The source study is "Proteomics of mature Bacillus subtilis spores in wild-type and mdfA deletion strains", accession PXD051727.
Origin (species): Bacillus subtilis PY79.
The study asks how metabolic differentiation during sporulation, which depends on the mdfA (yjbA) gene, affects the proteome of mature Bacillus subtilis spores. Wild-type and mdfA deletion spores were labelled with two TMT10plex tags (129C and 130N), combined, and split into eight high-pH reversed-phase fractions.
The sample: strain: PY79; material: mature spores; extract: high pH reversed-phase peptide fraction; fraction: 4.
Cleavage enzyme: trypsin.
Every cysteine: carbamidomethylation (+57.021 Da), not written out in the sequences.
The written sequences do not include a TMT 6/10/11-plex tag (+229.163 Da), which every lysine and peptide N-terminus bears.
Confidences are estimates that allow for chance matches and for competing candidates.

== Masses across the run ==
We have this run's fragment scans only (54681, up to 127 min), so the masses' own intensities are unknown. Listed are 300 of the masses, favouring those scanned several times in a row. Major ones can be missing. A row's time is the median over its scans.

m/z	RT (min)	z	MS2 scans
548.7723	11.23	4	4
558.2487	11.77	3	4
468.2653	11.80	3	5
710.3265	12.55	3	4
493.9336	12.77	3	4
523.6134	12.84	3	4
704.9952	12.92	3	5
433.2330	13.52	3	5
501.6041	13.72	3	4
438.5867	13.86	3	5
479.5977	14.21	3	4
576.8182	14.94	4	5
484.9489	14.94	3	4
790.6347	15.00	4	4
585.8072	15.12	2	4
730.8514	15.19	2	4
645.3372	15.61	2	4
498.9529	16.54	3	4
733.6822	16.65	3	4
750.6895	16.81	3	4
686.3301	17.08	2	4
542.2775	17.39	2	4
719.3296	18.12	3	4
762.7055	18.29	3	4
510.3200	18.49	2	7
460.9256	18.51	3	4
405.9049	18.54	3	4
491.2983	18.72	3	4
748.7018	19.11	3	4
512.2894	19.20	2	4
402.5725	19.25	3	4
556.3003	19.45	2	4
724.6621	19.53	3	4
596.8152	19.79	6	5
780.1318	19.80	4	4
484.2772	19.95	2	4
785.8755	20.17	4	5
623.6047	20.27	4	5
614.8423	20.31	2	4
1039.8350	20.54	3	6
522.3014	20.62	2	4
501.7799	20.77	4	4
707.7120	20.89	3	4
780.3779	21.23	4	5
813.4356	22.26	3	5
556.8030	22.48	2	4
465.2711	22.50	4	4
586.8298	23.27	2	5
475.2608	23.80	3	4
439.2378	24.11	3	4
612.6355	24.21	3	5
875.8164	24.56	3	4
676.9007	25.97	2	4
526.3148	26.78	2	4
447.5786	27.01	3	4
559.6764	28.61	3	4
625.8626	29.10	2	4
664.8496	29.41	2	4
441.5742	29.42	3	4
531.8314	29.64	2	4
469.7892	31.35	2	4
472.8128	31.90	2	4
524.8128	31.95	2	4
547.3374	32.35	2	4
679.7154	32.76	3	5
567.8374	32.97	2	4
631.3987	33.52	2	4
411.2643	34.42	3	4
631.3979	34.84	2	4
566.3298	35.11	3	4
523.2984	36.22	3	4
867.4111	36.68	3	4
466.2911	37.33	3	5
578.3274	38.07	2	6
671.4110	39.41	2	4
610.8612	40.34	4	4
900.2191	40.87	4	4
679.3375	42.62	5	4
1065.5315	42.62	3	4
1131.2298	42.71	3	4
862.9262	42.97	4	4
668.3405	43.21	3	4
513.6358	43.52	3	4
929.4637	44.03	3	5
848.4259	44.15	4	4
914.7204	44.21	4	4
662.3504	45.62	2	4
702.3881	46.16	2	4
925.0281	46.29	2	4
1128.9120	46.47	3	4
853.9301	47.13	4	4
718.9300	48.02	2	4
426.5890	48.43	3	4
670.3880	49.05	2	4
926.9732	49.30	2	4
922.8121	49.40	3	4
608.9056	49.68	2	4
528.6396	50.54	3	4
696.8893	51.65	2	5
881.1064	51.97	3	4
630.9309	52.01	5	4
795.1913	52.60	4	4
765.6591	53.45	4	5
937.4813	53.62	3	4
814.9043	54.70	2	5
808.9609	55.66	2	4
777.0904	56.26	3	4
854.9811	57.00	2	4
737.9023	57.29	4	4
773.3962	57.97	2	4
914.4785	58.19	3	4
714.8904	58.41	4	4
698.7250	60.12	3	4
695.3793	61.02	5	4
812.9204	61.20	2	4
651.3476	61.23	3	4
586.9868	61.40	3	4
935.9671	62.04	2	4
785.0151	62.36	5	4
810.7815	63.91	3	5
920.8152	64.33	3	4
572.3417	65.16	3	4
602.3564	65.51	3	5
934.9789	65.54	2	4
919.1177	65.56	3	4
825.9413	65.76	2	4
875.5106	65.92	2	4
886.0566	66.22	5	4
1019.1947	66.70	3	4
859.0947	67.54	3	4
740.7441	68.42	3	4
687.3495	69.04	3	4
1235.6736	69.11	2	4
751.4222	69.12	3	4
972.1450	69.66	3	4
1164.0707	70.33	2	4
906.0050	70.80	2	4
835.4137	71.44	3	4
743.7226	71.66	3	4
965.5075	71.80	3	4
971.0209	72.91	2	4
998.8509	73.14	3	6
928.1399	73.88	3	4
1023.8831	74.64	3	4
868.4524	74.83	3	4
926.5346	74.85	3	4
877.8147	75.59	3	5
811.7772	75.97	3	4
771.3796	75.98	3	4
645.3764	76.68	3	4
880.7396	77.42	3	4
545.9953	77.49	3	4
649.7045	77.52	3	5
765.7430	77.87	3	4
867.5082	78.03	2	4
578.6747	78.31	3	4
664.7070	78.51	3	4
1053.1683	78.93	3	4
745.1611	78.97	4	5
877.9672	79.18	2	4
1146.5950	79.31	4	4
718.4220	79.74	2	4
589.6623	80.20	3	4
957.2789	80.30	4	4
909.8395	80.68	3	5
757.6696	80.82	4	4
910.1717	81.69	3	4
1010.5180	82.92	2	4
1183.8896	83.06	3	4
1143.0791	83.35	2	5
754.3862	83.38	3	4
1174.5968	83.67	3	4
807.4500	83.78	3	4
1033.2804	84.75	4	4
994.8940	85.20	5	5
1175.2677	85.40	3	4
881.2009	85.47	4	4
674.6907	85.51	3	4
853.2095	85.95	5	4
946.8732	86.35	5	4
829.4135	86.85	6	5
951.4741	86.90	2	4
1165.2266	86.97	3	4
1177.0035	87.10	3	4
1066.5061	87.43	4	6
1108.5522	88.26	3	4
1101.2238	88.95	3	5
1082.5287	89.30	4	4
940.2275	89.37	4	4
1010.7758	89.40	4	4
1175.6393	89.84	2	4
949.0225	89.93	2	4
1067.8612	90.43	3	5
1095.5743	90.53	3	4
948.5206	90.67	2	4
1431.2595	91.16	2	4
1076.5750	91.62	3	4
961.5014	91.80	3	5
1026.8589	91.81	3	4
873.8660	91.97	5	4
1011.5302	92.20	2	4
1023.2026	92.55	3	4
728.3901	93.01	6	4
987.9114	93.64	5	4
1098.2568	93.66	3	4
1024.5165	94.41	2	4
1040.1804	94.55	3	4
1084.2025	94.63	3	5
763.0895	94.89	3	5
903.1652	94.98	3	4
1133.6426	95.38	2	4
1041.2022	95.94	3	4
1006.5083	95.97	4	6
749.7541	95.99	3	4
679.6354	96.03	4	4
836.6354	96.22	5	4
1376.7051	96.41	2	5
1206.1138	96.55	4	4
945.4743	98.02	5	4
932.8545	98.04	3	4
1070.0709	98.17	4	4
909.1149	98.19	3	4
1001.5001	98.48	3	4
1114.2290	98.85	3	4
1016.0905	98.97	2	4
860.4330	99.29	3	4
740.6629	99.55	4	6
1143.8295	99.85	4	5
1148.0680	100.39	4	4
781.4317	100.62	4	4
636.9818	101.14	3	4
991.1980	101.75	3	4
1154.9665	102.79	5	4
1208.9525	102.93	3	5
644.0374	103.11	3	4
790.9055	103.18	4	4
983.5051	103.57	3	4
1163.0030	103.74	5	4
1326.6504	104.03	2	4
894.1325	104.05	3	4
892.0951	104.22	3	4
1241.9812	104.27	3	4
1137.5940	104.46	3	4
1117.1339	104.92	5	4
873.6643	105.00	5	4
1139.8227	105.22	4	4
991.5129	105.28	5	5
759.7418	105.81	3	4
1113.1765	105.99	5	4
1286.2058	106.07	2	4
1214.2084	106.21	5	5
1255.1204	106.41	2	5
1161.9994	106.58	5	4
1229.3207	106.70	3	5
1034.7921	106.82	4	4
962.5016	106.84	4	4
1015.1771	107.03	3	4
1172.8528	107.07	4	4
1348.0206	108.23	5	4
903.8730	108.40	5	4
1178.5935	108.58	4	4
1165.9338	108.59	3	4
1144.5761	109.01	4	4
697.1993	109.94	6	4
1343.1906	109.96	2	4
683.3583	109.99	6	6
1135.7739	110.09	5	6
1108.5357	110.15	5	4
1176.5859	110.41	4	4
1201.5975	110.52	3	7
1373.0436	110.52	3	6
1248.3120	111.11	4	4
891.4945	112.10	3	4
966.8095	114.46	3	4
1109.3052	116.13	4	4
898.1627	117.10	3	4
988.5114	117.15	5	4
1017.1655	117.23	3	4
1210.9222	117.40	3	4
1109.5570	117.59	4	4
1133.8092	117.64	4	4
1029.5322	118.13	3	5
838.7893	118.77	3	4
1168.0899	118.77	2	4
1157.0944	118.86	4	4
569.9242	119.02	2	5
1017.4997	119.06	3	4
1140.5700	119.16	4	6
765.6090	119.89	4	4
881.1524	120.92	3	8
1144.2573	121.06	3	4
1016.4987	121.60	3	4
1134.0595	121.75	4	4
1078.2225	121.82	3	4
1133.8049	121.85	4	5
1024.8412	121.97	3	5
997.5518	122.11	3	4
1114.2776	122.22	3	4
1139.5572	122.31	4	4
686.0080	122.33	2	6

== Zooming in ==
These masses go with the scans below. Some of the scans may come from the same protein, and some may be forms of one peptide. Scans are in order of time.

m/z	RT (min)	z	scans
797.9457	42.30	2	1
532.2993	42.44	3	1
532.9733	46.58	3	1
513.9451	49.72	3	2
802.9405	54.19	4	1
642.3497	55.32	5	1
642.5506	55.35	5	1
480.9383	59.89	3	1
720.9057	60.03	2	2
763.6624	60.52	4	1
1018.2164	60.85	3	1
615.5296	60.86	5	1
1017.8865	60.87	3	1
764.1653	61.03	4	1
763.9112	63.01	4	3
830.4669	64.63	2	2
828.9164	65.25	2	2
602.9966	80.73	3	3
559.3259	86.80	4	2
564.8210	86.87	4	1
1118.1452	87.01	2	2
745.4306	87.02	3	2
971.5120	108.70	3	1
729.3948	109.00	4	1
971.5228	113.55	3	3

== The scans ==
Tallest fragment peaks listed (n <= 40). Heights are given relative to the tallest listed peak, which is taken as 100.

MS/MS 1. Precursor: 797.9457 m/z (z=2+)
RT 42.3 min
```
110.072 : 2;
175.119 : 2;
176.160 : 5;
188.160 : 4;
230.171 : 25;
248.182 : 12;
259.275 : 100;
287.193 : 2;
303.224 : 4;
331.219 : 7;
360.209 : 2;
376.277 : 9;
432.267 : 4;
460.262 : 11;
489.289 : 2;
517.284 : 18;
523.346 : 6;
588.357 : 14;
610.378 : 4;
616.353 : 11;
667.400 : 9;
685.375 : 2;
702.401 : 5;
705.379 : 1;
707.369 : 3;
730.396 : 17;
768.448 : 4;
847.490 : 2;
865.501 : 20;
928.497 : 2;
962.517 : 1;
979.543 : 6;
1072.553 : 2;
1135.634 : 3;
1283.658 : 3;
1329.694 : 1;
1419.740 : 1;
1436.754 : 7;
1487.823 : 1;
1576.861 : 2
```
Marked peaks: 230.171 (whole tag) | 303.224 (a1) | 331.219 (b1) | 376.277 (y1) | 432.267 (a2) | 460.262 (b2) | 489.289 (a3) | 517.284 (b3) | 523.346 (y2) | 588.357 (a4) | 610.378 (y3) | 616.353 (b4) | 667.400 (y4) | 702.401 (a5) | 730.396 (b5) | 768.448 (y5) | 847.490 (y6-H2O) | 865.501 (y6) | 928.497 (b7) | 962.517 (y7-NH3) | 979.543 (y7) | 1072.553 (b9) | 1135.634 (y9)
Call: TEGVNPTGSFK (99%)
Source protein: Threonine synthase (thrC, P04990)

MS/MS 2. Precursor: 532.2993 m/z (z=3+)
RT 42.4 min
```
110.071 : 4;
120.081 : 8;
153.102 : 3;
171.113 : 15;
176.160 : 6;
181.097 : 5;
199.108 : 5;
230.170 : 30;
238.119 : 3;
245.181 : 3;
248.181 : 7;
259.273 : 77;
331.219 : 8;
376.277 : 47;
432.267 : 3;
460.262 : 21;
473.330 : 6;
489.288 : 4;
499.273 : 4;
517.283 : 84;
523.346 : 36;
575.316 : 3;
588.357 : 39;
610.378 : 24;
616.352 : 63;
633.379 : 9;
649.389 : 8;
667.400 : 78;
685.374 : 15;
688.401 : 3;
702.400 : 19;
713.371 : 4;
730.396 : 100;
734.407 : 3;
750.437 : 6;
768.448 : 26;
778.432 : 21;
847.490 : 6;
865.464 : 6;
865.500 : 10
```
Same neutral mass as scan 1, in a different charge state and at about the same time. The peaks in common include that scan's b4, b5, y1, y2, y3, y4, y5 and y6.
Marked peaks: 120.081 (immonium F) | 171.113 (PT-CO internal) | 181.097 (PT-H2O internal) | 199.108 (PT internal) | 230.170 (whole tag) | 331.219 (b1) | 376.277 (y1) | 432.267 (a2) | 460.262 (b2) | 489.288 (a3) | 499.273 (b3-H2O) | 517.283 (b3) | 523.346 (y2) | 588.357 (a4) | 610.378 (y3) | 616.352 (b4) | 649.389 (y4-H2O) | 667.400 (y4) | 702.400 (a5) | 713.371 (b5-NH3) | 730.396 (b5) | 750.437 (y5-H2O) | 768.448 (y5) | 847.490 (y6-H2O) | 865.500 (y6)
Call: TEGVNPTGSFK (99%)
Source protein: Threonine synthase (thrC, P04990)

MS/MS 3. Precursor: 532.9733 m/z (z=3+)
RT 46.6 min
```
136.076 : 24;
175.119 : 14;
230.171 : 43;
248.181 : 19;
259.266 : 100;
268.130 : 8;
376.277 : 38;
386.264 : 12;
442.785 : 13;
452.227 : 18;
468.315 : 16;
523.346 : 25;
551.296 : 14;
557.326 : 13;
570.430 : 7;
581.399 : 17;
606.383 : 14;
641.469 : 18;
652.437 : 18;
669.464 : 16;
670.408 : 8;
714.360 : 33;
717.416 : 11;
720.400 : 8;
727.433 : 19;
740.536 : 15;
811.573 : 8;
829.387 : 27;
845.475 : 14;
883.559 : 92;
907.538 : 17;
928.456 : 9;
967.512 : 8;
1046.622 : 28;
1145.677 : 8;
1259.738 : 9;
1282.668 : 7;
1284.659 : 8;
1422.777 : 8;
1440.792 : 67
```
Marked peaks: 136.076 (immonium Y) | 175.119 (y1) | 230.171 (whole tag) | 452.227 (y3) | 468.315 (b2-NH3) | 551.296 (y4) | 570.430 (a3) | 581.399 (b3-NH3) | 641.469 (a4) | 652.437 (b4-NH3) | 669.464 (b4) | 714.360 (y5) | 829.387 (y6) | 883.559 (b6) | 928.456 (y7) | 1046.622 (b7) | 1259.738 (b9)
Call: RVIAVDYVNYR (99%)
Source protein: Uncharacterized zinc-type alcohol dehydrogenase-like protein AdhB (adhB, O06012)

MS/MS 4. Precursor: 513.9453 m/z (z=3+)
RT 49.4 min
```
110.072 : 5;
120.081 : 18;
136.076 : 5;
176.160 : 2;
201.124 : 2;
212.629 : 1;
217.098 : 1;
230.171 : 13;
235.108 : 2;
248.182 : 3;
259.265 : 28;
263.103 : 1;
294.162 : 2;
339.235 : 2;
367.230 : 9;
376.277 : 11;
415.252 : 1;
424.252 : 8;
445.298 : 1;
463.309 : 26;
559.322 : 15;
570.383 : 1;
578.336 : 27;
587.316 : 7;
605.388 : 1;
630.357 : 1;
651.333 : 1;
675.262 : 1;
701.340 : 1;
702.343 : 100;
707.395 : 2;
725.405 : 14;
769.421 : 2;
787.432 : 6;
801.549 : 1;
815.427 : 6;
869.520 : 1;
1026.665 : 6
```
Marked peaks: 110.072 (immonium H) | 120.081 (immonium F) | 136.076 (immonium Y) | 212.629 (b2++) | 230.171 (whole tag) | 235.108 (FD-CO internal) | 263.103 (FD internal) | 294.162 (b3++) | 339.235 (a1) | 367.230 (b1) | 376.277 (y1) | 424.252 (b2) | 445.298 (y2-H2O) | 463.309 (y2) | 559.322 (a3) | 578.336 (y3) | 587.316 (b3) | 702.343 (b4) | 707.395 (y4-H2O) | 725.405 (y4) | 787.432 (a5) | 815.427 (b5)
Call: HGYDIFDSK (99%)
Source protein: Uncharacterized zinc-type alcohol dehydrogenase-like protein AdhB (adhB, O06012)

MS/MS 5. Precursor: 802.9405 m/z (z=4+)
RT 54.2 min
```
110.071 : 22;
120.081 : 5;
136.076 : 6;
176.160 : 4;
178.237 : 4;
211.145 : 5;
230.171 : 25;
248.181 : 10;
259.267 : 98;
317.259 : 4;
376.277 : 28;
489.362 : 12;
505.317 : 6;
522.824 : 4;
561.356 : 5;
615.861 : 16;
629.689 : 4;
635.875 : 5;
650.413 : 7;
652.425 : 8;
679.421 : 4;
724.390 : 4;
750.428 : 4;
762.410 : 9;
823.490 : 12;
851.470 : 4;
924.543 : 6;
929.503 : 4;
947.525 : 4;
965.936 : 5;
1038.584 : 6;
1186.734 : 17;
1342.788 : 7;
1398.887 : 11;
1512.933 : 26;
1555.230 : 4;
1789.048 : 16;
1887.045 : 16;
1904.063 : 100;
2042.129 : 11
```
Marked peaks: 110.071 (immonium H) | 120.081 (immonium F) | 136.076 (immonium Y) | 230.171 (whole tag) | 376.277 (y1) | 489.362 (y2) | 650.413 (b7++) | 652.425 (y3) | 823.490 (y5) | 924.543 (y6) | 1038.584 (y7) | 1186.734 (b6) | 1398.887 (b8) | 1512.933 (b9) | 1789.048 (b11) | 1887.045 (b12-NH3) | 1904.063 (b12)
Call: RTNKVEIVNFEDHENTGNYLK isolated at M+1 (98%)
Source protein: Uncharacterized zinc-type alcohol dehydrogenase-like protein AdhB (adhB, O06012)

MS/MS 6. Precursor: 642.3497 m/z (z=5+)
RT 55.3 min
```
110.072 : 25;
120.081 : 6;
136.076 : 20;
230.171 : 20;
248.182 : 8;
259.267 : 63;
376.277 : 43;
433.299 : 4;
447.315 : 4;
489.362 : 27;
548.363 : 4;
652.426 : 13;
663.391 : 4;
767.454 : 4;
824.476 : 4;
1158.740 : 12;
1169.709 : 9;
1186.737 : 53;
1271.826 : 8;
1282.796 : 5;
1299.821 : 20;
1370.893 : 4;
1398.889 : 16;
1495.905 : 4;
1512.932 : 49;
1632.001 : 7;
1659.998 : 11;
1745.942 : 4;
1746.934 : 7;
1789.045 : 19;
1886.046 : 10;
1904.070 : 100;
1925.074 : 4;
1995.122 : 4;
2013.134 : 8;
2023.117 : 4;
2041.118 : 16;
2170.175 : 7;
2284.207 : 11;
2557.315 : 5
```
Marked peaks: 110.072 (immonium H) | 120.081 (immonium F) | 136.076 (immonium Y) | 230.171 (whole tag) | 376.277 (y1) | 489.362 (y2) | 652.426 (y3) | 1158.740 (a6) | 1169.709 (b6-NH3) | 1186.737 (b6) | 1271.826 (a7) | 1282.796 (b7-NH3) | 1299.821 (b7) | 1370.893 (a8) | 1398.889 (b8) | 1495.905 (b9-NH3) | 1512.932 (b9) | 1632.001 (a10) | 1659.998 (b10) | 1789.045 (b11) | 1886.046 (b12-H2O) | 1904.070 (b12) | 2013.134 (a13) | 2023.117 (b13-H2O) | 2041.118 (b13) | 2170.175 (b14) | 2284.207 (b15)
Call: RTNKVEIVNFEDHENTGNYLK (90%)
Source protein: Uncharacterized zinc-type alcohol dehydrogenase-like protein AdhB (adhB, O06012)

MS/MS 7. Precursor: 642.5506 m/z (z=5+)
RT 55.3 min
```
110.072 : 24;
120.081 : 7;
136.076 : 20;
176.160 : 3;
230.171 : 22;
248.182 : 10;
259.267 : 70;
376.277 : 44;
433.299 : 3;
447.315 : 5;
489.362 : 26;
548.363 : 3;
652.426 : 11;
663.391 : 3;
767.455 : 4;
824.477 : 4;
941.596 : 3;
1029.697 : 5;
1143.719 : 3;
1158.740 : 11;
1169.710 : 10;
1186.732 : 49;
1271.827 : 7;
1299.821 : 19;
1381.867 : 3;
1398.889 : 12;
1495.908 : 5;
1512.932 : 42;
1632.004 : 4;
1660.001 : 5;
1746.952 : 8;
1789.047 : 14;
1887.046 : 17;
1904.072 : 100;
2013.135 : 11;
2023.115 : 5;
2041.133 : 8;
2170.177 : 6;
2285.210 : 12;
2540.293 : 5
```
Compared with scan 6, this peptide measures about 1.00 Da heavier. The peaks in common include that scan's b10, b11, b12, b13, b14, y1, y2 and y3.
Marked peaks: 110.072 (immonium H) | 120.081 (immonium F) | 136.076 (immonium Y) | 230.171 (whole tag) | 376.277 (y1) | 489.362 (y2) | 652.426 (y3) | 767.455 (y4) | 824.477 (y5) | 941.596 (b4-NH3) | 1158.740 (a6) | 1169.710 (b6-NH3) | 1186.732 (b6) | 1271.827 (a7) | 1299.821 (b7) | 1381.867 (b8-NH3) | 1398.889 (b8) | 1495.908 (b9-NH3) | 1512.932 (b9) | 1632.004 (a10) | 1660.001 (b10) | 1789.047 (b11) | 1887.046 (b12-NH3) | 1904.072 (b12) | 2013.135 (a13) | 2023.115 (b13-H2O) | 2041.133 (b13) | 2170.177 (b14) | 2540.293 (b18-NH3)
Call: RTNKVEIVNFEDHENTGN[Deamidated]YLK (98%)
Source protein: Uncharacterized zinc-type alcohol dehydrogenase-like protein AdhB (adhB, O06012)

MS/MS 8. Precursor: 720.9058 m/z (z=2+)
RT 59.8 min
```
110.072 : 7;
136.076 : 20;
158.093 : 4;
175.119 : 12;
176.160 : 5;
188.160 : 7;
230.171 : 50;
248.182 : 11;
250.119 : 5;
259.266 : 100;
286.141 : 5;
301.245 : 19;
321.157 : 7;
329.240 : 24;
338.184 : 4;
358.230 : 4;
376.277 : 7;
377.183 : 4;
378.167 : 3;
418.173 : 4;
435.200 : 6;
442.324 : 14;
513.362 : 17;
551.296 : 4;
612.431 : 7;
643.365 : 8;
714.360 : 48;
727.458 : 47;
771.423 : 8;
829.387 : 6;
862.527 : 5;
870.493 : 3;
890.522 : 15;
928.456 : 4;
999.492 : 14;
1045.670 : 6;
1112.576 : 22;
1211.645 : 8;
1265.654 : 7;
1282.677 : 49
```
Against scan 3, the neutral mass is about 156.10 Da lighter. Recurring here: that scan's y1, y4, y5, y6 and y7. Moved by the same mass: that scan's b4 to 513.362 (b3 here), b6 to 727.458 (b5 here), b7 to 890.522 (b6 here).
Marked peaks: 136.076 (immonium Y) | 158.093 (y1-NH3) | 175.119 (y1) | 230.171 (whole tag) | 286.141 (AVD internal) | 301.245 (a1) | 321.157 (y2-NH3) | 329.240 (b1) | 338.184 (y2) | 377.183 (YVN internal) | 378.167 (VDY internal) | 435.200 (y3-NH3) | 442.324 (b2) | 513.362 (b3) | 551.296 (y4) | 612.431 (b4) | 714.360 (y5) | 727.458 (b5) | 829.387 (y6) | 862.527 (a6) | 890.522 (b6) | 928.456 (y7) | 999.492 (y8) | 1112.576 (y9)
Call: VIAVDYVNYR (99%)
Source protein: Uncharacterized zinc-type alcohol dehydrogenase-like protein AdhB (adhB, O06012)

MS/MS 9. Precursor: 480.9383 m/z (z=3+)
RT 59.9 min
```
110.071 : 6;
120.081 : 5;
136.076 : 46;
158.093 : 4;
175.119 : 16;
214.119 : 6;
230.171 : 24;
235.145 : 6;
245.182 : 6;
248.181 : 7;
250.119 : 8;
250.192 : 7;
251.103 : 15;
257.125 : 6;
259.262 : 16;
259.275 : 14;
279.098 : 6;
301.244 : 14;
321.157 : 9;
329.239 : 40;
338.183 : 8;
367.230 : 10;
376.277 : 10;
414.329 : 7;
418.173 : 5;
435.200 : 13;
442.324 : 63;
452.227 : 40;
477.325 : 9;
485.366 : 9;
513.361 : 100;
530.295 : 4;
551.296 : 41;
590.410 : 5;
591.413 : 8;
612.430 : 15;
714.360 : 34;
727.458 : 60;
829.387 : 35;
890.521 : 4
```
Same neutral mass as scan 8, at another charge and at about the same time. The peaks in common include that scan's b4, b5, b6, y1, y2, y4, y5 and y6.
Marked peaks: 136.076 (immonium Y) | 158.093 (y1-NH3) | 175.119 (y1) | 214.119 (VN internal) | 230.171 (whole tag) | 251.103 (DY-CO internal) | 279.098 (DY internal) | 301.244 (a1) | 321.157 (y2-NH3) | 329.239 (b1) | 338.183 (y2) | 414.329 (a2) | 435.200 (y3-NH3) | 442.324 (b2) | 452.227 (y3) | 485.366 (a3) | 513.361 (b3) | 551.296 (y4) | 612.430 (b4) | 714.360 (y5) | 727.458 (b5) | 829.387 (y6) | 890.521 (b6)
Call: VIAVDYVNYR (99%)
Source protein: Uncharacterized zinc-type alcohol dehydrogenase-like protein AdhB (adhB, O06012)

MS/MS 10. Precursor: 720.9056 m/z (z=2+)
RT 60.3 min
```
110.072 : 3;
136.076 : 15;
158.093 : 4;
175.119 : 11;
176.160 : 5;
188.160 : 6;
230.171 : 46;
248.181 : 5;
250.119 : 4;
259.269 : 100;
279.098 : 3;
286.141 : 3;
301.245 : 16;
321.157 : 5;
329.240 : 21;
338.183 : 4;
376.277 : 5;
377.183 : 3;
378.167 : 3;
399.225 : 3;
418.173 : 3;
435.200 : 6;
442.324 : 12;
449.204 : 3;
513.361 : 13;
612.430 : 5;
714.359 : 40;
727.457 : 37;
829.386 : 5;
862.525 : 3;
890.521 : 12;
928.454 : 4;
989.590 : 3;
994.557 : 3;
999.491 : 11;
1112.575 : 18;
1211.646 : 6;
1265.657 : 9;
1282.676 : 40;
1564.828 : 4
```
The same precursor as scan 8. Shared peaks include scan 8's b6, y1, y2, y5, y6, y7, y8 and y9.
Marked peaks: 136.076 (immonium Y) | 158.093 (y1-NH3) | 175.119 (y1) | 230.171 (whole tag) | 279.098 (DY internal) | 286.141 (AVD internal) | 301.245 (a1) | 321.157 (y2-NH3) | 329.240 (b1) | 338.183 (y2) | 377.183 (YVN internal) | 378.167 (VDY internal) | 399.225 (IAVD internal) | 435.200 (y3-NH3) | 442.324 (b2) | 449.204 (AVDY internal) | 513.361 (b3) | 612.430 (b4) | 714.359 (y5) | 727.457 (b5) | 829.386 (y6) | 862.525 (a6) | 890.521 (b6) | 928.454 (y7) | 989.590 (b7) | 999.491 (y8) | 1112.575 (y9)
Call: VIAVDYVNYR (99%)
Source protein: Uncharacterized zinc-type alcohol dehydrogenase-like protein AdhB (adhB, O06012)

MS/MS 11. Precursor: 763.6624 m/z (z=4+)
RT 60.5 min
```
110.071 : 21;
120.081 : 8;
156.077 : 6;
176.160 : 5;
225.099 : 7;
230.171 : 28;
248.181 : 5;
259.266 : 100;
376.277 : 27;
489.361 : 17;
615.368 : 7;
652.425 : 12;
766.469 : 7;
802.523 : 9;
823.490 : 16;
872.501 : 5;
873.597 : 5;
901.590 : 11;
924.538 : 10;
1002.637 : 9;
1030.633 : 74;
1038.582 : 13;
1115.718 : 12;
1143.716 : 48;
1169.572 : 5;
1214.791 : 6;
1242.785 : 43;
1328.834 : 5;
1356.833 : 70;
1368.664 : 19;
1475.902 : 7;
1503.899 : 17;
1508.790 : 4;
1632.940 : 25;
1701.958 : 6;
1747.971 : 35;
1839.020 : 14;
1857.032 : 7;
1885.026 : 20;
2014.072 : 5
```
Against scan 6, this peptide measures about 156.09 Da lighter. The peaks in common include that scan's y1, y2 and y3. Shifted by that mass: scan 6's b6 to 1030.633 (b5 here), b7 to 1143.716 (b6 here), b8 to 1242.785 (b7 here), b9 to 1356.833 (b8 here), b10 to 1503.899 (b9 here).
Marked peaks: 110.071 (immonium H) | 120.081 (immonium F) | 230.171 (whole tag) | 376.277 (y1) | 489.361 (y2) | 652.425 (y3) | 766.469 (y4) | 802.523 (b3) | 823.490 (y5) | 873.597 (a4) | 901.590 (b4) | 924.538 (y6) | 1002.637 (a5) | 1030.633 (b5) | 1038.582 (y7) | 1115.718 (a6) | 1143.716 (b6) | 1214.791 (a7) | 1242.785 (b7) | 1328.834 (a8) | 1356.833 (b8) | 1475.902 (a9) | 1503.899 (b9) | 1632.940 (b10) | 1747.971 (b11) | 1857.032 (a12) | 1885.026 (b12) | 2014.072 (b13)
Call: TNKVEIVNFEDHENTGNYLK (99%)
Source protein: Uncharacterized zinc-type alcohol dehydrogenase-like protein AdhB (adhB, O06012)

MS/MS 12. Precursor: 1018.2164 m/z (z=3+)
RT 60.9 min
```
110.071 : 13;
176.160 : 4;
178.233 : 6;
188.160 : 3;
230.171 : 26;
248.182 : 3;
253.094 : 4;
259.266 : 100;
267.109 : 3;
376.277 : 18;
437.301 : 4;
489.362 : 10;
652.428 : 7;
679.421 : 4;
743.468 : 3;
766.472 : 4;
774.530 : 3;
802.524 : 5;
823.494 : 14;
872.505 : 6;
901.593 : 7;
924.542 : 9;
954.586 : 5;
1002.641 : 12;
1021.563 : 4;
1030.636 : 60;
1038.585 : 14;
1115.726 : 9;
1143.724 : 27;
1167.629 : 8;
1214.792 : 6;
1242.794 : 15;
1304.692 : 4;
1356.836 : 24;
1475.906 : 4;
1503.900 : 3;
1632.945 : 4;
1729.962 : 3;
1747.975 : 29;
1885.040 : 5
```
Marked peaks: 110.071 (immonium H) | 230.171 (whole tag) | 253.094 (DH internal) | 267.109 (HE internal) | 376.277 (y1) | 489.362 (y2) | 652.428 (y3) | 766.472 (y4) | 774.530 (a3) | 802.524 (b3) | 823.494 (y5) | 901.593 (b4) | 924.542 (y6) | 1002.641 (a5) | 1021.563 (y7-NH3) | 1030.636 (b5) | 1038.585 (y7) | 1115.726 (a6) | 1143.724 (b6) | 1167.629 (y8) | 1214.792 (a7) | 1242.794 (b7) | 1304.692 (y9) | 1356.836 (b8) | 1475.906 (a9) | 1503.900 (b9) | 1632.945 (b10) | 1729.962 (b11-H2O) | 1747.975 (b11) | 1885.040 (b12)
Call: TNKVEIVNFEDHENTGNYLK isolated at M+1 (99%)
Source protein: Uncharacterized zinc-type alcohol dehydrogenase-like protein AdhB (adhB, O06012)

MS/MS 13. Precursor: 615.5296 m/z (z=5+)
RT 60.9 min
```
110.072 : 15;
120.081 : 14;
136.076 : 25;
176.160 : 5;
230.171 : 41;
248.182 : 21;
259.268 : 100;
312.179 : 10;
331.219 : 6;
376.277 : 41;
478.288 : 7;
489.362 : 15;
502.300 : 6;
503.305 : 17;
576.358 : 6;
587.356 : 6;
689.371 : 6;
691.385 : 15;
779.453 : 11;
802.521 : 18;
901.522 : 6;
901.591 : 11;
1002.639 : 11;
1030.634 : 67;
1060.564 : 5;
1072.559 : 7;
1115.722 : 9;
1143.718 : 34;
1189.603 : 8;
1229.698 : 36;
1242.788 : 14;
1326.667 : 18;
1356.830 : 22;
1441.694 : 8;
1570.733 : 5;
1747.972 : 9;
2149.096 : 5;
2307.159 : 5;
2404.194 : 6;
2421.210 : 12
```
Compared with scan 11, the neutral mass is about 21.99 Da heavier. The peaks in common include that scan's b4, b5, b6, b7, b8, b11, y1 and y2.
Marked peaks: 110.072 (immonium H) | 120.081 (immonium F) | 136.076 (immonium Y) | 230.171 (whole tag) | 331.219 (b1) | 376.277 (y1) | 489.362 (y2) | 802.521 (b3) | 901.591 (b4) | 1002.639 (a5) | 1030.634 (b5) | 1115.722 (a6) | 1143.718 (b6) | 1189.603 (y8) | 1242.788 (b7) | 1326.667 (y9) | 1356.830 (b8) | 1441.694 (y10) | 1570.733 (y11) | 1747.972 (b11) | 2404.194 (b17-H2O)
Call: TNKVEIVNFEDHENTGNYLK, carrying a sodium ion in place of a proton (+21.982 Da) at an undetermined site (90%)
Source protein: Uncharacterized zinc-type alcohol dehydrogenase-like protein AdhB (adhB, O06012)

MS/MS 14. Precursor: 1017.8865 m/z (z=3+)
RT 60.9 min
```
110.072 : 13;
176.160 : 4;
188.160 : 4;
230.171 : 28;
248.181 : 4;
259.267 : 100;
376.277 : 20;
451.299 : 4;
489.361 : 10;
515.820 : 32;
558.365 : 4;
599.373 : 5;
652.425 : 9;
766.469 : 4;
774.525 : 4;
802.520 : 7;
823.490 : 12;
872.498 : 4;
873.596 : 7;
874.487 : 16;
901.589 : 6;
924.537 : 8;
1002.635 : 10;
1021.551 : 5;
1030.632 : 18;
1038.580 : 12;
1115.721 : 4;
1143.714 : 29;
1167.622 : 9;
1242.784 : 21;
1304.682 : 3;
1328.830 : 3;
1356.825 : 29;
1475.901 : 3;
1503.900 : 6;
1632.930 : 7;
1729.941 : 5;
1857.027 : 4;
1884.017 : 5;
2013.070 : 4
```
Same neutral mass as scan 11, in a different charge state and at about the same time. The peaks in common include scan 11's b10, y1, y2, y3, y4, y5, y6 and y7.
Marked peaks: 110.072 (immonium H) | 230.171 (whole tag) | 376.277 (y1) | 451.299 (b4++) | 489.361 (y2) | 515.820 (b5++) | 652.425 (y3) | 766.469 (y4) | 774.525 (a3) | 802.520 (b3) | 823.490 (y5) | 873.596 (a4) | 874.487 (b11++) | 901.589 (b4) | 924.537 (y6) | 1002.635 (a5) | 1021.551 (y7-NH3) | 1030.632 (b5) | 1038.580 (y7) | 1115.721 (a6) | 1143.714 (b6) | 1167.622 (y8) | 1242.784 (b7) | 1304.682 (y9) | 1328.830 (a8) | 1356.825 (b8) | 1475.901 (a9) | 1503.900 (b9) | 1632.930 (b10)
Call: TNKVEIVNFEDHENTGNYLK (99%)
Source protein: Uncharacterized zinc-type alcohol dehydrogenase-like protein AdhB (adhB, O06012)

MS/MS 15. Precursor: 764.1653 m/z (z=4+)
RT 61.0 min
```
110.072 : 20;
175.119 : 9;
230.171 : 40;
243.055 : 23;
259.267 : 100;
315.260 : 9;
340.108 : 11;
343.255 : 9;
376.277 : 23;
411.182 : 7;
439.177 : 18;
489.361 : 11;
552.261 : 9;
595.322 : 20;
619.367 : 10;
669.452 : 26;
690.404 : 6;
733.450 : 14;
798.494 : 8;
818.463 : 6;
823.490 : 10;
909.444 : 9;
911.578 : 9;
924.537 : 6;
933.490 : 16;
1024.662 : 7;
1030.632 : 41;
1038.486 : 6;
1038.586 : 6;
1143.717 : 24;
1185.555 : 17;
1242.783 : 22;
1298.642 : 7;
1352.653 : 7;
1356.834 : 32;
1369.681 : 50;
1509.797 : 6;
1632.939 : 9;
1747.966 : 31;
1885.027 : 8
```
Marked peaks: 110.072 (immonium H) | 230.171 (whole tag) | 376.277 (y1) | 489.361 (y2) | 823.490 (y5) | 924.537 (y6) | 1030.632 (b5) | 1038.586 (y7) | 1143.717 (b6) | 1242.783 (b7) | 1356.834 (b8) | 1632.939 (b10) | 1747.966 (b11) | 1885.027 (b12)
Call: TNKVEIVNFEDHENTGNYLK isolated at M+2 (98%)
Source protein: Uncharacterized zinc-type alcohol dehydrogenase-like protein AdhB (adhB, O06012)

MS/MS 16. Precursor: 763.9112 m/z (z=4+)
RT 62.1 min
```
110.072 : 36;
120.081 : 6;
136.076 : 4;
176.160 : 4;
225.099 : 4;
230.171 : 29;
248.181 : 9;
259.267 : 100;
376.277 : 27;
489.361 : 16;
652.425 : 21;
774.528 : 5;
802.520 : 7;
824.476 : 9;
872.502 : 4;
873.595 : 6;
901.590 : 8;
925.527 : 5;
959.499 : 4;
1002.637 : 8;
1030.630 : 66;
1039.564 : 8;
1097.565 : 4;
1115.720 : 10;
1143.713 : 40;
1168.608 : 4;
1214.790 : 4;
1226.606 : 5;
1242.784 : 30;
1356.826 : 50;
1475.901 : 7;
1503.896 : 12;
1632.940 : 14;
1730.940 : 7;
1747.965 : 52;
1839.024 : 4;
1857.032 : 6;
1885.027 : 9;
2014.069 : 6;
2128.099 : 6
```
Against scan 14, the neutral mass is about 0.98 Da heavier. Recurring here: scan 14's b6, b7, b8, b9, b10, y1, y2 and y3. Shifted by that mass: scan 14's y5 to 824.476, y6 to 925.527, y7 to 1039.564, y8 to 1168.608.
Marked peaks: 110.072 (immonium H) | 120.081 (immonium F) | 136.076 (immonium Y) | 230.171 (whole tag) | 376.277 (y1) | 489.361 (y2) | 652.425 (y3) | 774.528 (a3) | 802.520 (b3) | 824.476 (y5) | 873.595 (a4) | 901.590 (b4) | 925.527 (y6) | 1002.637 (a5) | 1030.630 (b5) | 1039.564 (y7) | 1115.720 (a6) | 1143.713 (b6) | 1168.608 (y8) | 1214.790 (a7) | 1242.784 (b7) | 1356.826 (b8) | 1475.901 (a9) | 1503.896 (b9) | 1632.940 (b10) | 1730.940 (b11-NH3) | 1747.965 (b11) | 1857.032 (a12) | 1885.027 (b12) | 2014.069 (b13) | 2128.099 (b14)
Call: TNKVEIVNFEDHENTGN[Deamidated]YLK (95%)
Source protein: Uncharacterized zinc-type alcohol dehydrogenase-like protein AdhB (adhB, O06012)

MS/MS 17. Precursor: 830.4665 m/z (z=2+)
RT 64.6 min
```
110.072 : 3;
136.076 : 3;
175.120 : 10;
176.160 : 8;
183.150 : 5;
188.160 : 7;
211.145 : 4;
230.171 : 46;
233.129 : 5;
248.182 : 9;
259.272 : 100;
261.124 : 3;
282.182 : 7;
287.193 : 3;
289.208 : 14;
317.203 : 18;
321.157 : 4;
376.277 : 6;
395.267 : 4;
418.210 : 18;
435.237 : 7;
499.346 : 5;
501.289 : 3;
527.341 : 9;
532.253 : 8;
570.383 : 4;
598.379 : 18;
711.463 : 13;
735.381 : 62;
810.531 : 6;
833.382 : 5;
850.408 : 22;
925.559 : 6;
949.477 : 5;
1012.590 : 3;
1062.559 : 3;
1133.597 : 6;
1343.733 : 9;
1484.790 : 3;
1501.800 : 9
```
Marked peaks: 136.076 (immonium Y) | 175.120 (y1) | 183.150 (PI-CO internal) | 211.145 (PI internal) | 230.171 (whole tag) | 233.129 (PY-CO internal) | 261.124 (PY internal) | 282.182 (PIA internal) | 289.208 (a1) | 317.203 (b1) | 321.157 (y2-NH3) | 395.267 (PIAL internal) | 418.210 (y3-NH3) | 435.237 (y3) | 499.346 (a3) | 527.341 (b3) | 532.253 (y4-NH3) | 570.383 (a4) | 598.379 (b4) | 711.463 (b5) | 735.381 (y6) | 810.531 (b6) | 833.382 (y7-NH3) | 850.408 (y7) | 925.559 (b7) | 949.477 (y8) | 1012.590 (b8) | 1062.559 (y9) | 1133.597 (y10) | 1343.733 (y12)
Call: SPIALVN[Deamidated]SVNPYR (99%)
Source protein: Threonine synthase (thrC, P04990)

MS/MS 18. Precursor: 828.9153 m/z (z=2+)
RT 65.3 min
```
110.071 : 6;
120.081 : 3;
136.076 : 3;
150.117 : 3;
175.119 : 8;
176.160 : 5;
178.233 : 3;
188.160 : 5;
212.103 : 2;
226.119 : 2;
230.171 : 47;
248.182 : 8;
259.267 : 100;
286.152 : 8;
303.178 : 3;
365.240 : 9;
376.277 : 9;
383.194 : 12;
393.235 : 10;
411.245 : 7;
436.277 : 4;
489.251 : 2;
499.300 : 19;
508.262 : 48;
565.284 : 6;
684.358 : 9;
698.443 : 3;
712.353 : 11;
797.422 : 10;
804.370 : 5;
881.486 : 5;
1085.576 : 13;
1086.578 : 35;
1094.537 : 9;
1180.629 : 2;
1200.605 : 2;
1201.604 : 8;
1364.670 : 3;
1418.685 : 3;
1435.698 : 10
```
Marked peaks: 120.081 (immonium F) | 136.076 (immonium Y) | 175.119 (y1) | 230.171 (whole tag) | 286.152 (y2-NH3) | 303.178 (y2) | 365.240 (a1) | 383.194 (PLGD internal) | 393.235 (b1) | 499.300 (y4-CH4SO) | 508.262 (b2) | 565.284 (b3) | 684.358 (a4) | 712.353 (b4) | 881.486 (y8-CH4SO) | 1085.576 (y10-CH4SO) | 1094.537 (b8) | 1200.605 (y11-CH4SO)
Call: YN[Deamidated]GFPLGDIM[Oxidation]QR (99%)
Source protein: Uncharacterized zinc-type alcohol dehydrogenase-like protein AdhB (adhB, O06012)

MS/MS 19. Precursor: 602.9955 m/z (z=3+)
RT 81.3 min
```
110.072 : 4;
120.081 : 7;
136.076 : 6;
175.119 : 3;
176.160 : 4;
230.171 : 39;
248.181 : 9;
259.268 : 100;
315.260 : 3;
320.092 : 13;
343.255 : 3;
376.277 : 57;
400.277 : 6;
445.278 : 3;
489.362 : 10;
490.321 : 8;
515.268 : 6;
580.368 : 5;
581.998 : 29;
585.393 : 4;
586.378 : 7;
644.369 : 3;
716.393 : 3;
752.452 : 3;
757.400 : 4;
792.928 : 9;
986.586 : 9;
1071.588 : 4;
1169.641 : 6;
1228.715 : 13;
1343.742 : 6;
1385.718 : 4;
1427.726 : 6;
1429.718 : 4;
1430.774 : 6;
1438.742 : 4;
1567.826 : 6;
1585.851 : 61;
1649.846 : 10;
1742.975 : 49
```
Marked peaks: 120.081 (immonium F) | 230.171 (whole tag) | 376.277 (y1) | 489.362 (y2) | 515.268 (b3-CH4SO) | 1228.715 (y9) | 1343.742 (y10) | 1430.774 (y11)
Call: M[Oxidation]SDLEFLASGLK with a sodium ion in place of a proton (+21.982 Da); the site is not settled (25%); else M[Oxidation]AQVQRQQRNFR (5%); else anything else (70%)
Different peptides fit this precursor.
Source protein: Uncharacterized zinc-type alcohol dehydrogenase-like protein AdhB (adhB, O06012), if the peptide is right

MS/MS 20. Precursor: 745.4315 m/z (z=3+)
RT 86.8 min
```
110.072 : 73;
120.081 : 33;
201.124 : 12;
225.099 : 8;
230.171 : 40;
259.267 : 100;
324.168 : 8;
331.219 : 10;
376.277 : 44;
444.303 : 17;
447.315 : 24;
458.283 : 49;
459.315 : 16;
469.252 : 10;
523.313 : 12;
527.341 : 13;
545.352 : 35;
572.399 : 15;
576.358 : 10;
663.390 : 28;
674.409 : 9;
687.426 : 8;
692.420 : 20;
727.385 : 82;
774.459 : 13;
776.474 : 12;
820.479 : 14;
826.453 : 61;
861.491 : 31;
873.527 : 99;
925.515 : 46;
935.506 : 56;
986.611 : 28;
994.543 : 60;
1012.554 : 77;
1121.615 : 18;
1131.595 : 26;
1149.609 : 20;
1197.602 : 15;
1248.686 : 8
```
Marked peaks: 110.072 (immonium H) | 201.124 (LS internal) | 225.099 (SH internal) | 230.171 (whole tag) | 324.168 (VSH internal) | 376.277 (y1) | 447.315 (y2) | 458.283 (b2) | 527.341 (a3) | 576.358 (y3) | 663.390 (y4) | 727.385 (b5) | 776.474 (y5) | 826.453 (b6) | 873.527 (y6) | 925.515 (b7) | 986.611 (y7) | 994.543 (b8-H2O) | 1012.554 (b8) | 1121.615 (a9) | 1131.595 (b9-H2O) | 1149.609 (b9) | 1248.686 (b10)
Call: IDPGDVVSHVLPLSEAK (99%)
Source protein: Uncharacterized zinc-type alcohol dehydrogenase-like protein AdhB (adhB, O06012)

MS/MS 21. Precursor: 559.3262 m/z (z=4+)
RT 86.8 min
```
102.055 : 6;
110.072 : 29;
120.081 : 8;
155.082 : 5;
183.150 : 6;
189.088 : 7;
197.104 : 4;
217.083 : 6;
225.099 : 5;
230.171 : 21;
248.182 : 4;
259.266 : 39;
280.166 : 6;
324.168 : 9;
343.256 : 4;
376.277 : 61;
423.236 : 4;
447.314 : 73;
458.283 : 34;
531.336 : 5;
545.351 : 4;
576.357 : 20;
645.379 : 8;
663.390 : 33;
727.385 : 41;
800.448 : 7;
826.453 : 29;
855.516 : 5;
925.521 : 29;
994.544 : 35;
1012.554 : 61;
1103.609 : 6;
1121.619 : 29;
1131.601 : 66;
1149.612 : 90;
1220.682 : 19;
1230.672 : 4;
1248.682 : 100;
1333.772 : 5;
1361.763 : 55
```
The same neutral mass as scan 20, in a different charge state and at about the same time. Recurring here: scan 20's b7, b8, b9, b10, y1, y2, y3 and y4.
Marked peaks: 102.055 (immonium E) | 110.072 (immonium H) | 155.082 (PG internal) | 189.088 (SE-CO internal) | 197.104 (SH-CO internal) | 217.083 (SE internal) | 225.099 (SH internal) | 230.171 (whole tag) | 280.166 (y3-NH3++) | 324.168 (VSH internal) | 343.256 (b1) | 376.277 (y1) | 423.236 (VVSH internal) | 447.314 (y2) | 458.283 (b2) | 576.357 (y3) | 645.379 (y4-H2O) | 663.390 (y4) | 727.385 (b5) | 826.453 (b6) | 855.516 (y6-H2O) | 925.521 (b7) | 994.544 (b8-H2O) | 1012.554 (b8) | 1121.619 (a9) | 1131.601 (b9-H2O) | 1149.612 (b9) | 1220.682 (a10) | 1230.672 (b10-H2O) | 1248.682 (b10) | 1333.772 (a11) | 1361.763 (b11)
Call: IDPGDVVSHVLPLSEAK (99%)
Source protein: Uncharacterized zinc-type alcohol dehydrogenase-like protein AdhB (adhB, O06012)

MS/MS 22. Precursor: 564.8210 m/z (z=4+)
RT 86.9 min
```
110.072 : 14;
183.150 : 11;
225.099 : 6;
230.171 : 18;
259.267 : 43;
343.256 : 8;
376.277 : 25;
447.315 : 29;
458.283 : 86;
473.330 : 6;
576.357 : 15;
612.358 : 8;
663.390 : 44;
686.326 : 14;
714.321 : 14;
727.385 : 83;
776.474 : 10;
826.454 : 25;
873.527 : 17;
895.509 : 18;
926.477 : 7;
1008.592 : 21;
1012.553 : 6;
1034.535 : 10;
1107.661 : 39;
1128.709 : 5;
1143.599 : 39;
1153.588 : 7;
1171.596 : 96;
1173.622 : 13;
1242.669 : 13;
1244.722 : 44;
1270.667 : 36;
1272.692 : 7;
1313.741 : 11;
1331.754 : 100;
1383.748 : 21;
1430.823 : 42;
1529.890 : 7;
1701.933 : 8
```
Marked peaks: no ion series assigned
Call: unknown

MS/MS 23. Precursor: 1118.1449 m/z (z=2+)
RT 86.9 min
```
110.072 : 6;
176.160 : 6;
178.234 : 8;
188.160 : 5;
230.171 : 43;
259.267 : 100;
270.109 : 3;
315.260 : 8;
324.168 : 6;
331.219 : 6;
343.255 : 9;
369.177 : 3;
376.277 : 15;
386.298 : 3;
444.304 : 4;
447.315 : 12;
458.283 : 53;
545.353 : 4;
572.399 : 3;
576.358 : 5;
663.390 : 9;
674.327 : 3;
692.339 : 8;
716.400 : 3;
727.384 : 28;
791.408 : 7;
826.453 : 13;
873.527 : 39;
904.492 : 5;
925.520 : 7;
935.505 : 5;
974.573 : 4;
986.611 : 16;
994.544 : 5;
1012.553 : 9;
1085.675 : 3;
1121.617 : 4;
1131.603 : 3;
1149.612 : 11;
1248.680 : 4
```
Marked peaks: 110.072 (immonium H) | 230.171 (whole tag) | 270.109 (DPG internal) | 315.260 (a1) | 324.168 (VSH internal) | 343.255 (b1) | 369.177 (PGDV internal) | 376.277 (y1) | 447.315 (y2) | 458.283 (b2) | 576.358 (y3) | 663.390 (y4) | 727.384 (b5) | 826.453 (b6) | 873.527 (y6) | 925.520 (b7) | 986.611 (y7) | 994.544 (b8-H2O) | 1012.553 (b8) | 1085.675 (y8) | 1121.617 (a9) | 1131.603 (b9-H2O) | 1149.612 (b9) | 1248.680 (b10)
Call: IDPGDVVSHVLPLSEAK isolated at M+1 (99%)
Source protein: Uncharacterized zinc-type alcohol dehydrogenase-like protein AdhB (adhB, O06012)

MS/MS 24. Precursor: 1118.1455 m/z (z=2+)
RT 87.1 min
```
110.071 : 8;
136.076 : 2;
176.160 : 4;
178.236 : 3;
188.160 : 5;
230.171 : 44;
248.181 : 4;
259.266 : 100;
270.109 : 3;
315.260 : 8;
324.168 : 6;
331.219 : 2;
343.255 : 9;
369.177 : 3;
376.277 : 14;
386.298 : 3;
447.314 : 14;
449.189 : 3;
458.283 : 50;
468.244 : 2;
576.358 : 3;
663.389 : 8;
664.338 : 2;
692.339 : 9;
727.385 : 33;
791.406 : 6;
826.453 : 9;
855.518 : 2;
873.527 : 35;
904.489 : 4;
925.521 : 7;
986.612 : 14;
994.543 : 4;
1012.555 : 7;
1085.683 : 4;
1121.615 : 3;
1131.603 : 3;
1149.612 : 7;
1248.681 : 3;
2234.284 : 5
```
Marked peaks: 110.071 (immonium H) | 230.171 (whole tag) | 270.109 (DPG internal) | 315.260 (a1) | 324.168 (VSH internal) | 343.255 (b1) | 369.177 (PGDV internal) | 376.277 (y1) | 447.314 (y2) | 458.283 (b2) | 468.244 (PGDVV internal) | 576.358 (y3) | 663.389 (y4) | 727.385 (b5) | 826.453 (b6) | 855.518 (y6-H2O) | 873.527 (y6) | 925.521 (b7) | 986.612 (y7) | 994.543 (b8-H2O) | 1012.555 (b8) | 1085.683 (y8) | 1121.615 (a9) | 1131.603 (b9-H2O) | 1149.612 (b9) | 1248.681 (b10) | 2234.284 (p)
Call: IDPGDVVSHVLPLSEAK isolated at M+1 (99%)
Source protein: Uncharacterized zinc-type alcohol dehydrogenase-like protein AdhB (adhB, O06012)

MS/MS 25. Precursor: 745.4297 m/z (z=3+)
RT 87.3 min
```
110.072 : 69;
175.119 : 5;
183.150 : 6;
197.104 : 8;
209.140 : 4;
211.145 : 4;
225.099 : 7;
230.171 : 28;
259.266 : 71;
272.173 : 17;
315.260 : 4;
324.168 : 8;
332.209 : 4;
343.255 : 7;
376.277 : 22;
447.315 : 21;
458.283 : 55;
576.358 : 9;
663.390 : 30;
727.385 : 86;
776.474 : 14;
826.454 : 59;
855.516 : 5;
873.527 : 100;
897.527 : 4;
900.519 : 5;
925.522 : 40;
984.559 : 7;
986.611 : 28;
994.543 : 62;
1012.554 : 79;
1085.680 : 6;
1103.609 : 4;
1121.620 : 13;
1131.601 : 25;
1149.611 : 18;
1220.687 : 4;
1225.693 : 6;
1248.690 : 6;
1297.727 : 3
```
The same precursor as scan 20. Recurring here: scan 20's b10, y1, y2, y3, y4, y5, y6 and y7.
Marked peaks: 110.072 (immonium H) | 183.150 (LP-CO internal) | 197.104 (SH-CO internal) | 211.145 (LP internal) | 225.099 (SH internal) | 230.171 (whole tag) | 315.260 (a1) | 324.168 (VSH internal) | 343.255 (b1) | 376.277 (y1) | 447.315 (y2) | 458.283 (b2) | 576.358 (y3) | 663.390 (y4) | 727.385 (b5) | 776.474 (y5) | 826.454 (b6) | 855.516 (y6-H2O) | 873.527 (y6) | 897.527 (a7) | 925.522 (b7) | 984.559 (a8) | 986.611 (y7) | 994.543 (b8-H2O) | 1012.554 (b8) | 1085.680 (y8) | 1121.620 (a9) | 1131.601 (b9-H2O) | 1149.611 (b9) | 1220.687 (a10) | 1248.690 (b10)
Call: IDPGDVVSHVLPLSEAK (99%)
Source protein: Uncharacterized zinc-type alcohol dehydrogenase-like protein AdhB (adhB, O06012)

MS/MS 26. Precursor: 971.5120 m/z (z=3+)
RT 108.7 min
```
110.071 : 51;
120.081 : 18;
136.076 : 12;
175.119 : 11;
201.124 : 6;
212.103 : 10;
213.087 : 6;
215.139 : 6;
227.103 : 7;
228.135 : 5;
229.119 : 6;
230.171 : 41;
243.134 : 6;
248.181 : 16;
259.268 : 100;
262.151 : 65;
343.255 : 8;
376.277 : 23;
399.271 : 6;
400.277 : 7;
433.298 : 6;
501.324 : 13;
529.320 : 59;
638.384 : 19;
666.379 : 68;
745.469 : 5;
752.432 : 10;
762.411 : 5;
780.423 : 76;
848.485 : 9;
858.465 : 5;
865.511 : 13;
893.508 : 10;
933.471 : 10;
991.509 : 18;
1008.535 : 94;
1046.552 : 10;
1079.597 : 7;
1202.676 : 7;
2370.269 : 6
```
Marked peaks: 120.081 (immonium F) | 136.076 (immonium Y) | 230.171 (whole tag) | 343.255 (b1) | 376.277 (y1) | 1079.597 (b8)
Call: LAQAVM[Oxidation]YGAEIIAIDGNFDDALK (60%); else anything else (40%)
Source protein: Threonine synthase (thrC, P04990), if the peptide is right

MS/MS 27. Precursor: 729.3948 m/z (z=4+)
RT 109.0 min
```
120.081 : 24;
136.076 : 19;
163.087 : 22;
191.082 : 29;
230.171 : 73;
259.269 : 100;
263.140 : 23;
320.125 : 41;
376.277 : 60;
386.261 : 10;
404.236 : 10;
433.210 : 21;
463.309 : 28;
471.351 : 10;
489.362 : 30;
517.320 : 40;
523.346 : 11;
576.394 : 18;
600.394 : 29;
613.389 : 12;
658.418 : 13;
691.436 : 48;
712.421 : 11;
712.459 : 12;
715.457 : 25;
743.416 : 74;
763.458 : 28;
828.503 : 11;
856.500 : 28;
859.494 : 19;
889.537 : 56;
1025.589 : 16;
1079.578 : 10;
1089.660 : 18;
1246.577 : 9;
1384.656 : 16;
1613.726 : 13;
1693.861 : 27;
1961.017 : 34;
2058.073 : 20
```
Marked peaks: 120.081 (immonium F) | 136.076 (immonium Y) | 230.171 (whole tag) | 376.277 (y1) | 471.351 (y2-H2O) | 489.362 (y2) | 613.389 (b4) | 712.459 (b5) | 859.494 (b6) | 1079.578 (b8)
Call: LAQAVM[Oxidation]YGAEIIAIDGNFDDALK isolated at M+2 (85%); else anything else (15%)
Source protein: Threonine synthase (thrC, P04990)

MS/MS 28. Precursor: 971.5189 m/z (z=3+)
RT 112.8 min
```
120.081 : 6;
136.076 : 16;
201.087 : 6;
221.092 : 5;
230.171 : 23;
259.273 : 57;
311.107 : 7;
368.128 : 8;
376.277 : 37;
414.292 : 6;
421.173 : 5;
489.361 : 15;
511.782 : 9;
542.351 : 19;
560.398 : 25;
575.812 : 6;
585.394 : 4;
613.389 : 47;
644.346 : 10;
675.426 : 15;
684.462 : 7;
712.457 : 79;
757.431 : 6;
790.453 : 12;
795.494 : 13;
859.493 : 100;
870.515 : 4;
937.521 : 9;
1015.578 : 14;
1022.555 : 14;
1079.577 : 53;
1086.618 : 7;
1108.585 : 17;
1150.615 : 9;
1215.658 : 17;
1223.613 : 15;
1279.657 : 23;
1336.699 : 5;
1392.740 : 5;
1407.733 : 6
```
Marked peaks: 120.081 (immonium F) | 136.076 (immonium Y) | 201.087 (AE internal) | 221.092 (YG internal) | 230.171 (whole tag) | 311.107 (M[Oxidation]Y internal) | 368.128 (M[Oxidation]YG internal) | 376.277 (y1) | 414.292 (b2) | 421.173 (YGAE internal) | 489.361 (y2) | 542.351 (b3) | 560.398 (y3) | 585.394 (a4) | 613.389 (b4) | 675.426 (y4) | 684.462 (a5) | 712.457 (b5) | 790.453 (y5) | 795.494 (b6-CH4SO) | 859.493 (b6) | 937.521 (y6) | 1015.578 (b8-CH4SO) | 1022.555 (b7) | 1079.577 (b8) | 1086.618 (b9-CH4SO) | 1108.585 (y8) | 1150.615 (b9) | 1215.658 (b10-CH4SO) | 1223.613 (y9) | 1279.657 (b10) | 1336.699 (y10) | 1392.740 (b11) | 1407.733 (y11)
Call: LAQAVM[Oxidation]YGAEIIAIDGNFDDALK (99%)
Source protein: Threonine synthase (thrC, P04990)

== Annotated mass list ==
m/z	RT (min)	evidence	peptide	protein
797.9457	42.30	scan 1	TEGVNPTGSFK	thrC
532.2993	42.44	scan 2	TEGVNPTGSFK	thrC
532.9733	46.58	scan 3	RVIAVDYVNYR	adhB
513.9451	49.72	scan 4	HGYDIFDSK	adhB
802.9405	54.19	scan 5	RTNKVEIVNFEDHENTGNYLK isolated at M+1	adhB
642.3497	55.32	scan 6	RTNKVEIVNFEDHENTGNYLK	adhB
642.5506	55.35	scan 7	RTNKVEIVNFEDHENTGN[Deamidated]YLK	adhB
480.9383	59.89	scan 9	VIAVDYVNYR	adhB
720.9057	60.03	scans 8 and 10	VIAVDYVNYR	adhB
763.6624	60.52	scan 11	TNKVEIVNFEDHENTGNYLK	adhB
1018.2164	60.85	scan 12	TNKVEIVNFEDHENTGNYLK isolated at M+1	adhB
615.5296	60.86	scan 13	TNKVEIVNFEDHENTGNYLK, carrying a sodium ion in place of a proton (+21.982 Da) at an undetermined site	adhB
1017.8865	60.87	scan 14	TNKVEIVNFEDHENTGNYLK	adhB
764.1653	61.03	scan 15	TNKVEIVNFEDHENTGNYLK isolated at M+2	adhB
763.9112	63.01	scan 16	TNKVEIVNFEDHENTGN[Deamidated]YLK	adhB
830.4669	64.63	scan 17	SPIALVN[Deamidated]SVNPYR	thrC
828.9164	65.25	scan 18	YN[Deamidated]GFPLGDIM[Oxidation]QR	adhB
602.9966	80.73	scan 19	M[Oxidation]SDLEFLASGLK and a sodium ion in place of a proton (+21.982 Da), position not fixed by the fragments (only a guess)	adhB, if the peptide is right
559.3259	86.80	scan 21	IDPGDVVSHVLPLSEAK	adhB
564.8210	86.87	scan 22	unassigned	-
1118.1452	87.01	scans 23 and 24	IDPGDVVSHVLPLSEAK isolated at M+1	adhB
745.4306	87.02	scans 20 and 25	IDPGDVVSHVLPLSEAK	adhB
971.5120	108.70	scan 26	LAQAVM[Oxidation]YGAEIIAIDGNFDDALK (uncertain)	thrC, if the peptide is right
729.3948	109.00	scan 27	LAQAVM[Oxidation]YGAEIIAIDGNFDDALK isolated at M+2	thrC
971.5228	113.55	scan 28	LAQAVM[Oxidation]YGAEIIAIDGNFDDALK	thrC

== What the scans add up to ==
- Scans 1, 2, 17, 27 and 28: 3 peptides of Threonine synthase (thrC, P04990). These scans cover residues 49-59, 115-137 and 146-158 of its 352 residues. Scan 26 may belong here too.
- Scans 3, 4, 5, 6, 7, 8, 9, 10, 11, 12, 13, 14, 15, 16, 18, 20, 21, 23, 24 and 25: 7 peptides of Uncharacterized zinc-type alcohol dehydrogenase-like protein AdhB (adhB, O06012). These scans cover residues 205-215, 221-241, 304-315 and 342-367 of its 378 residues. Scan 19 may belong here too.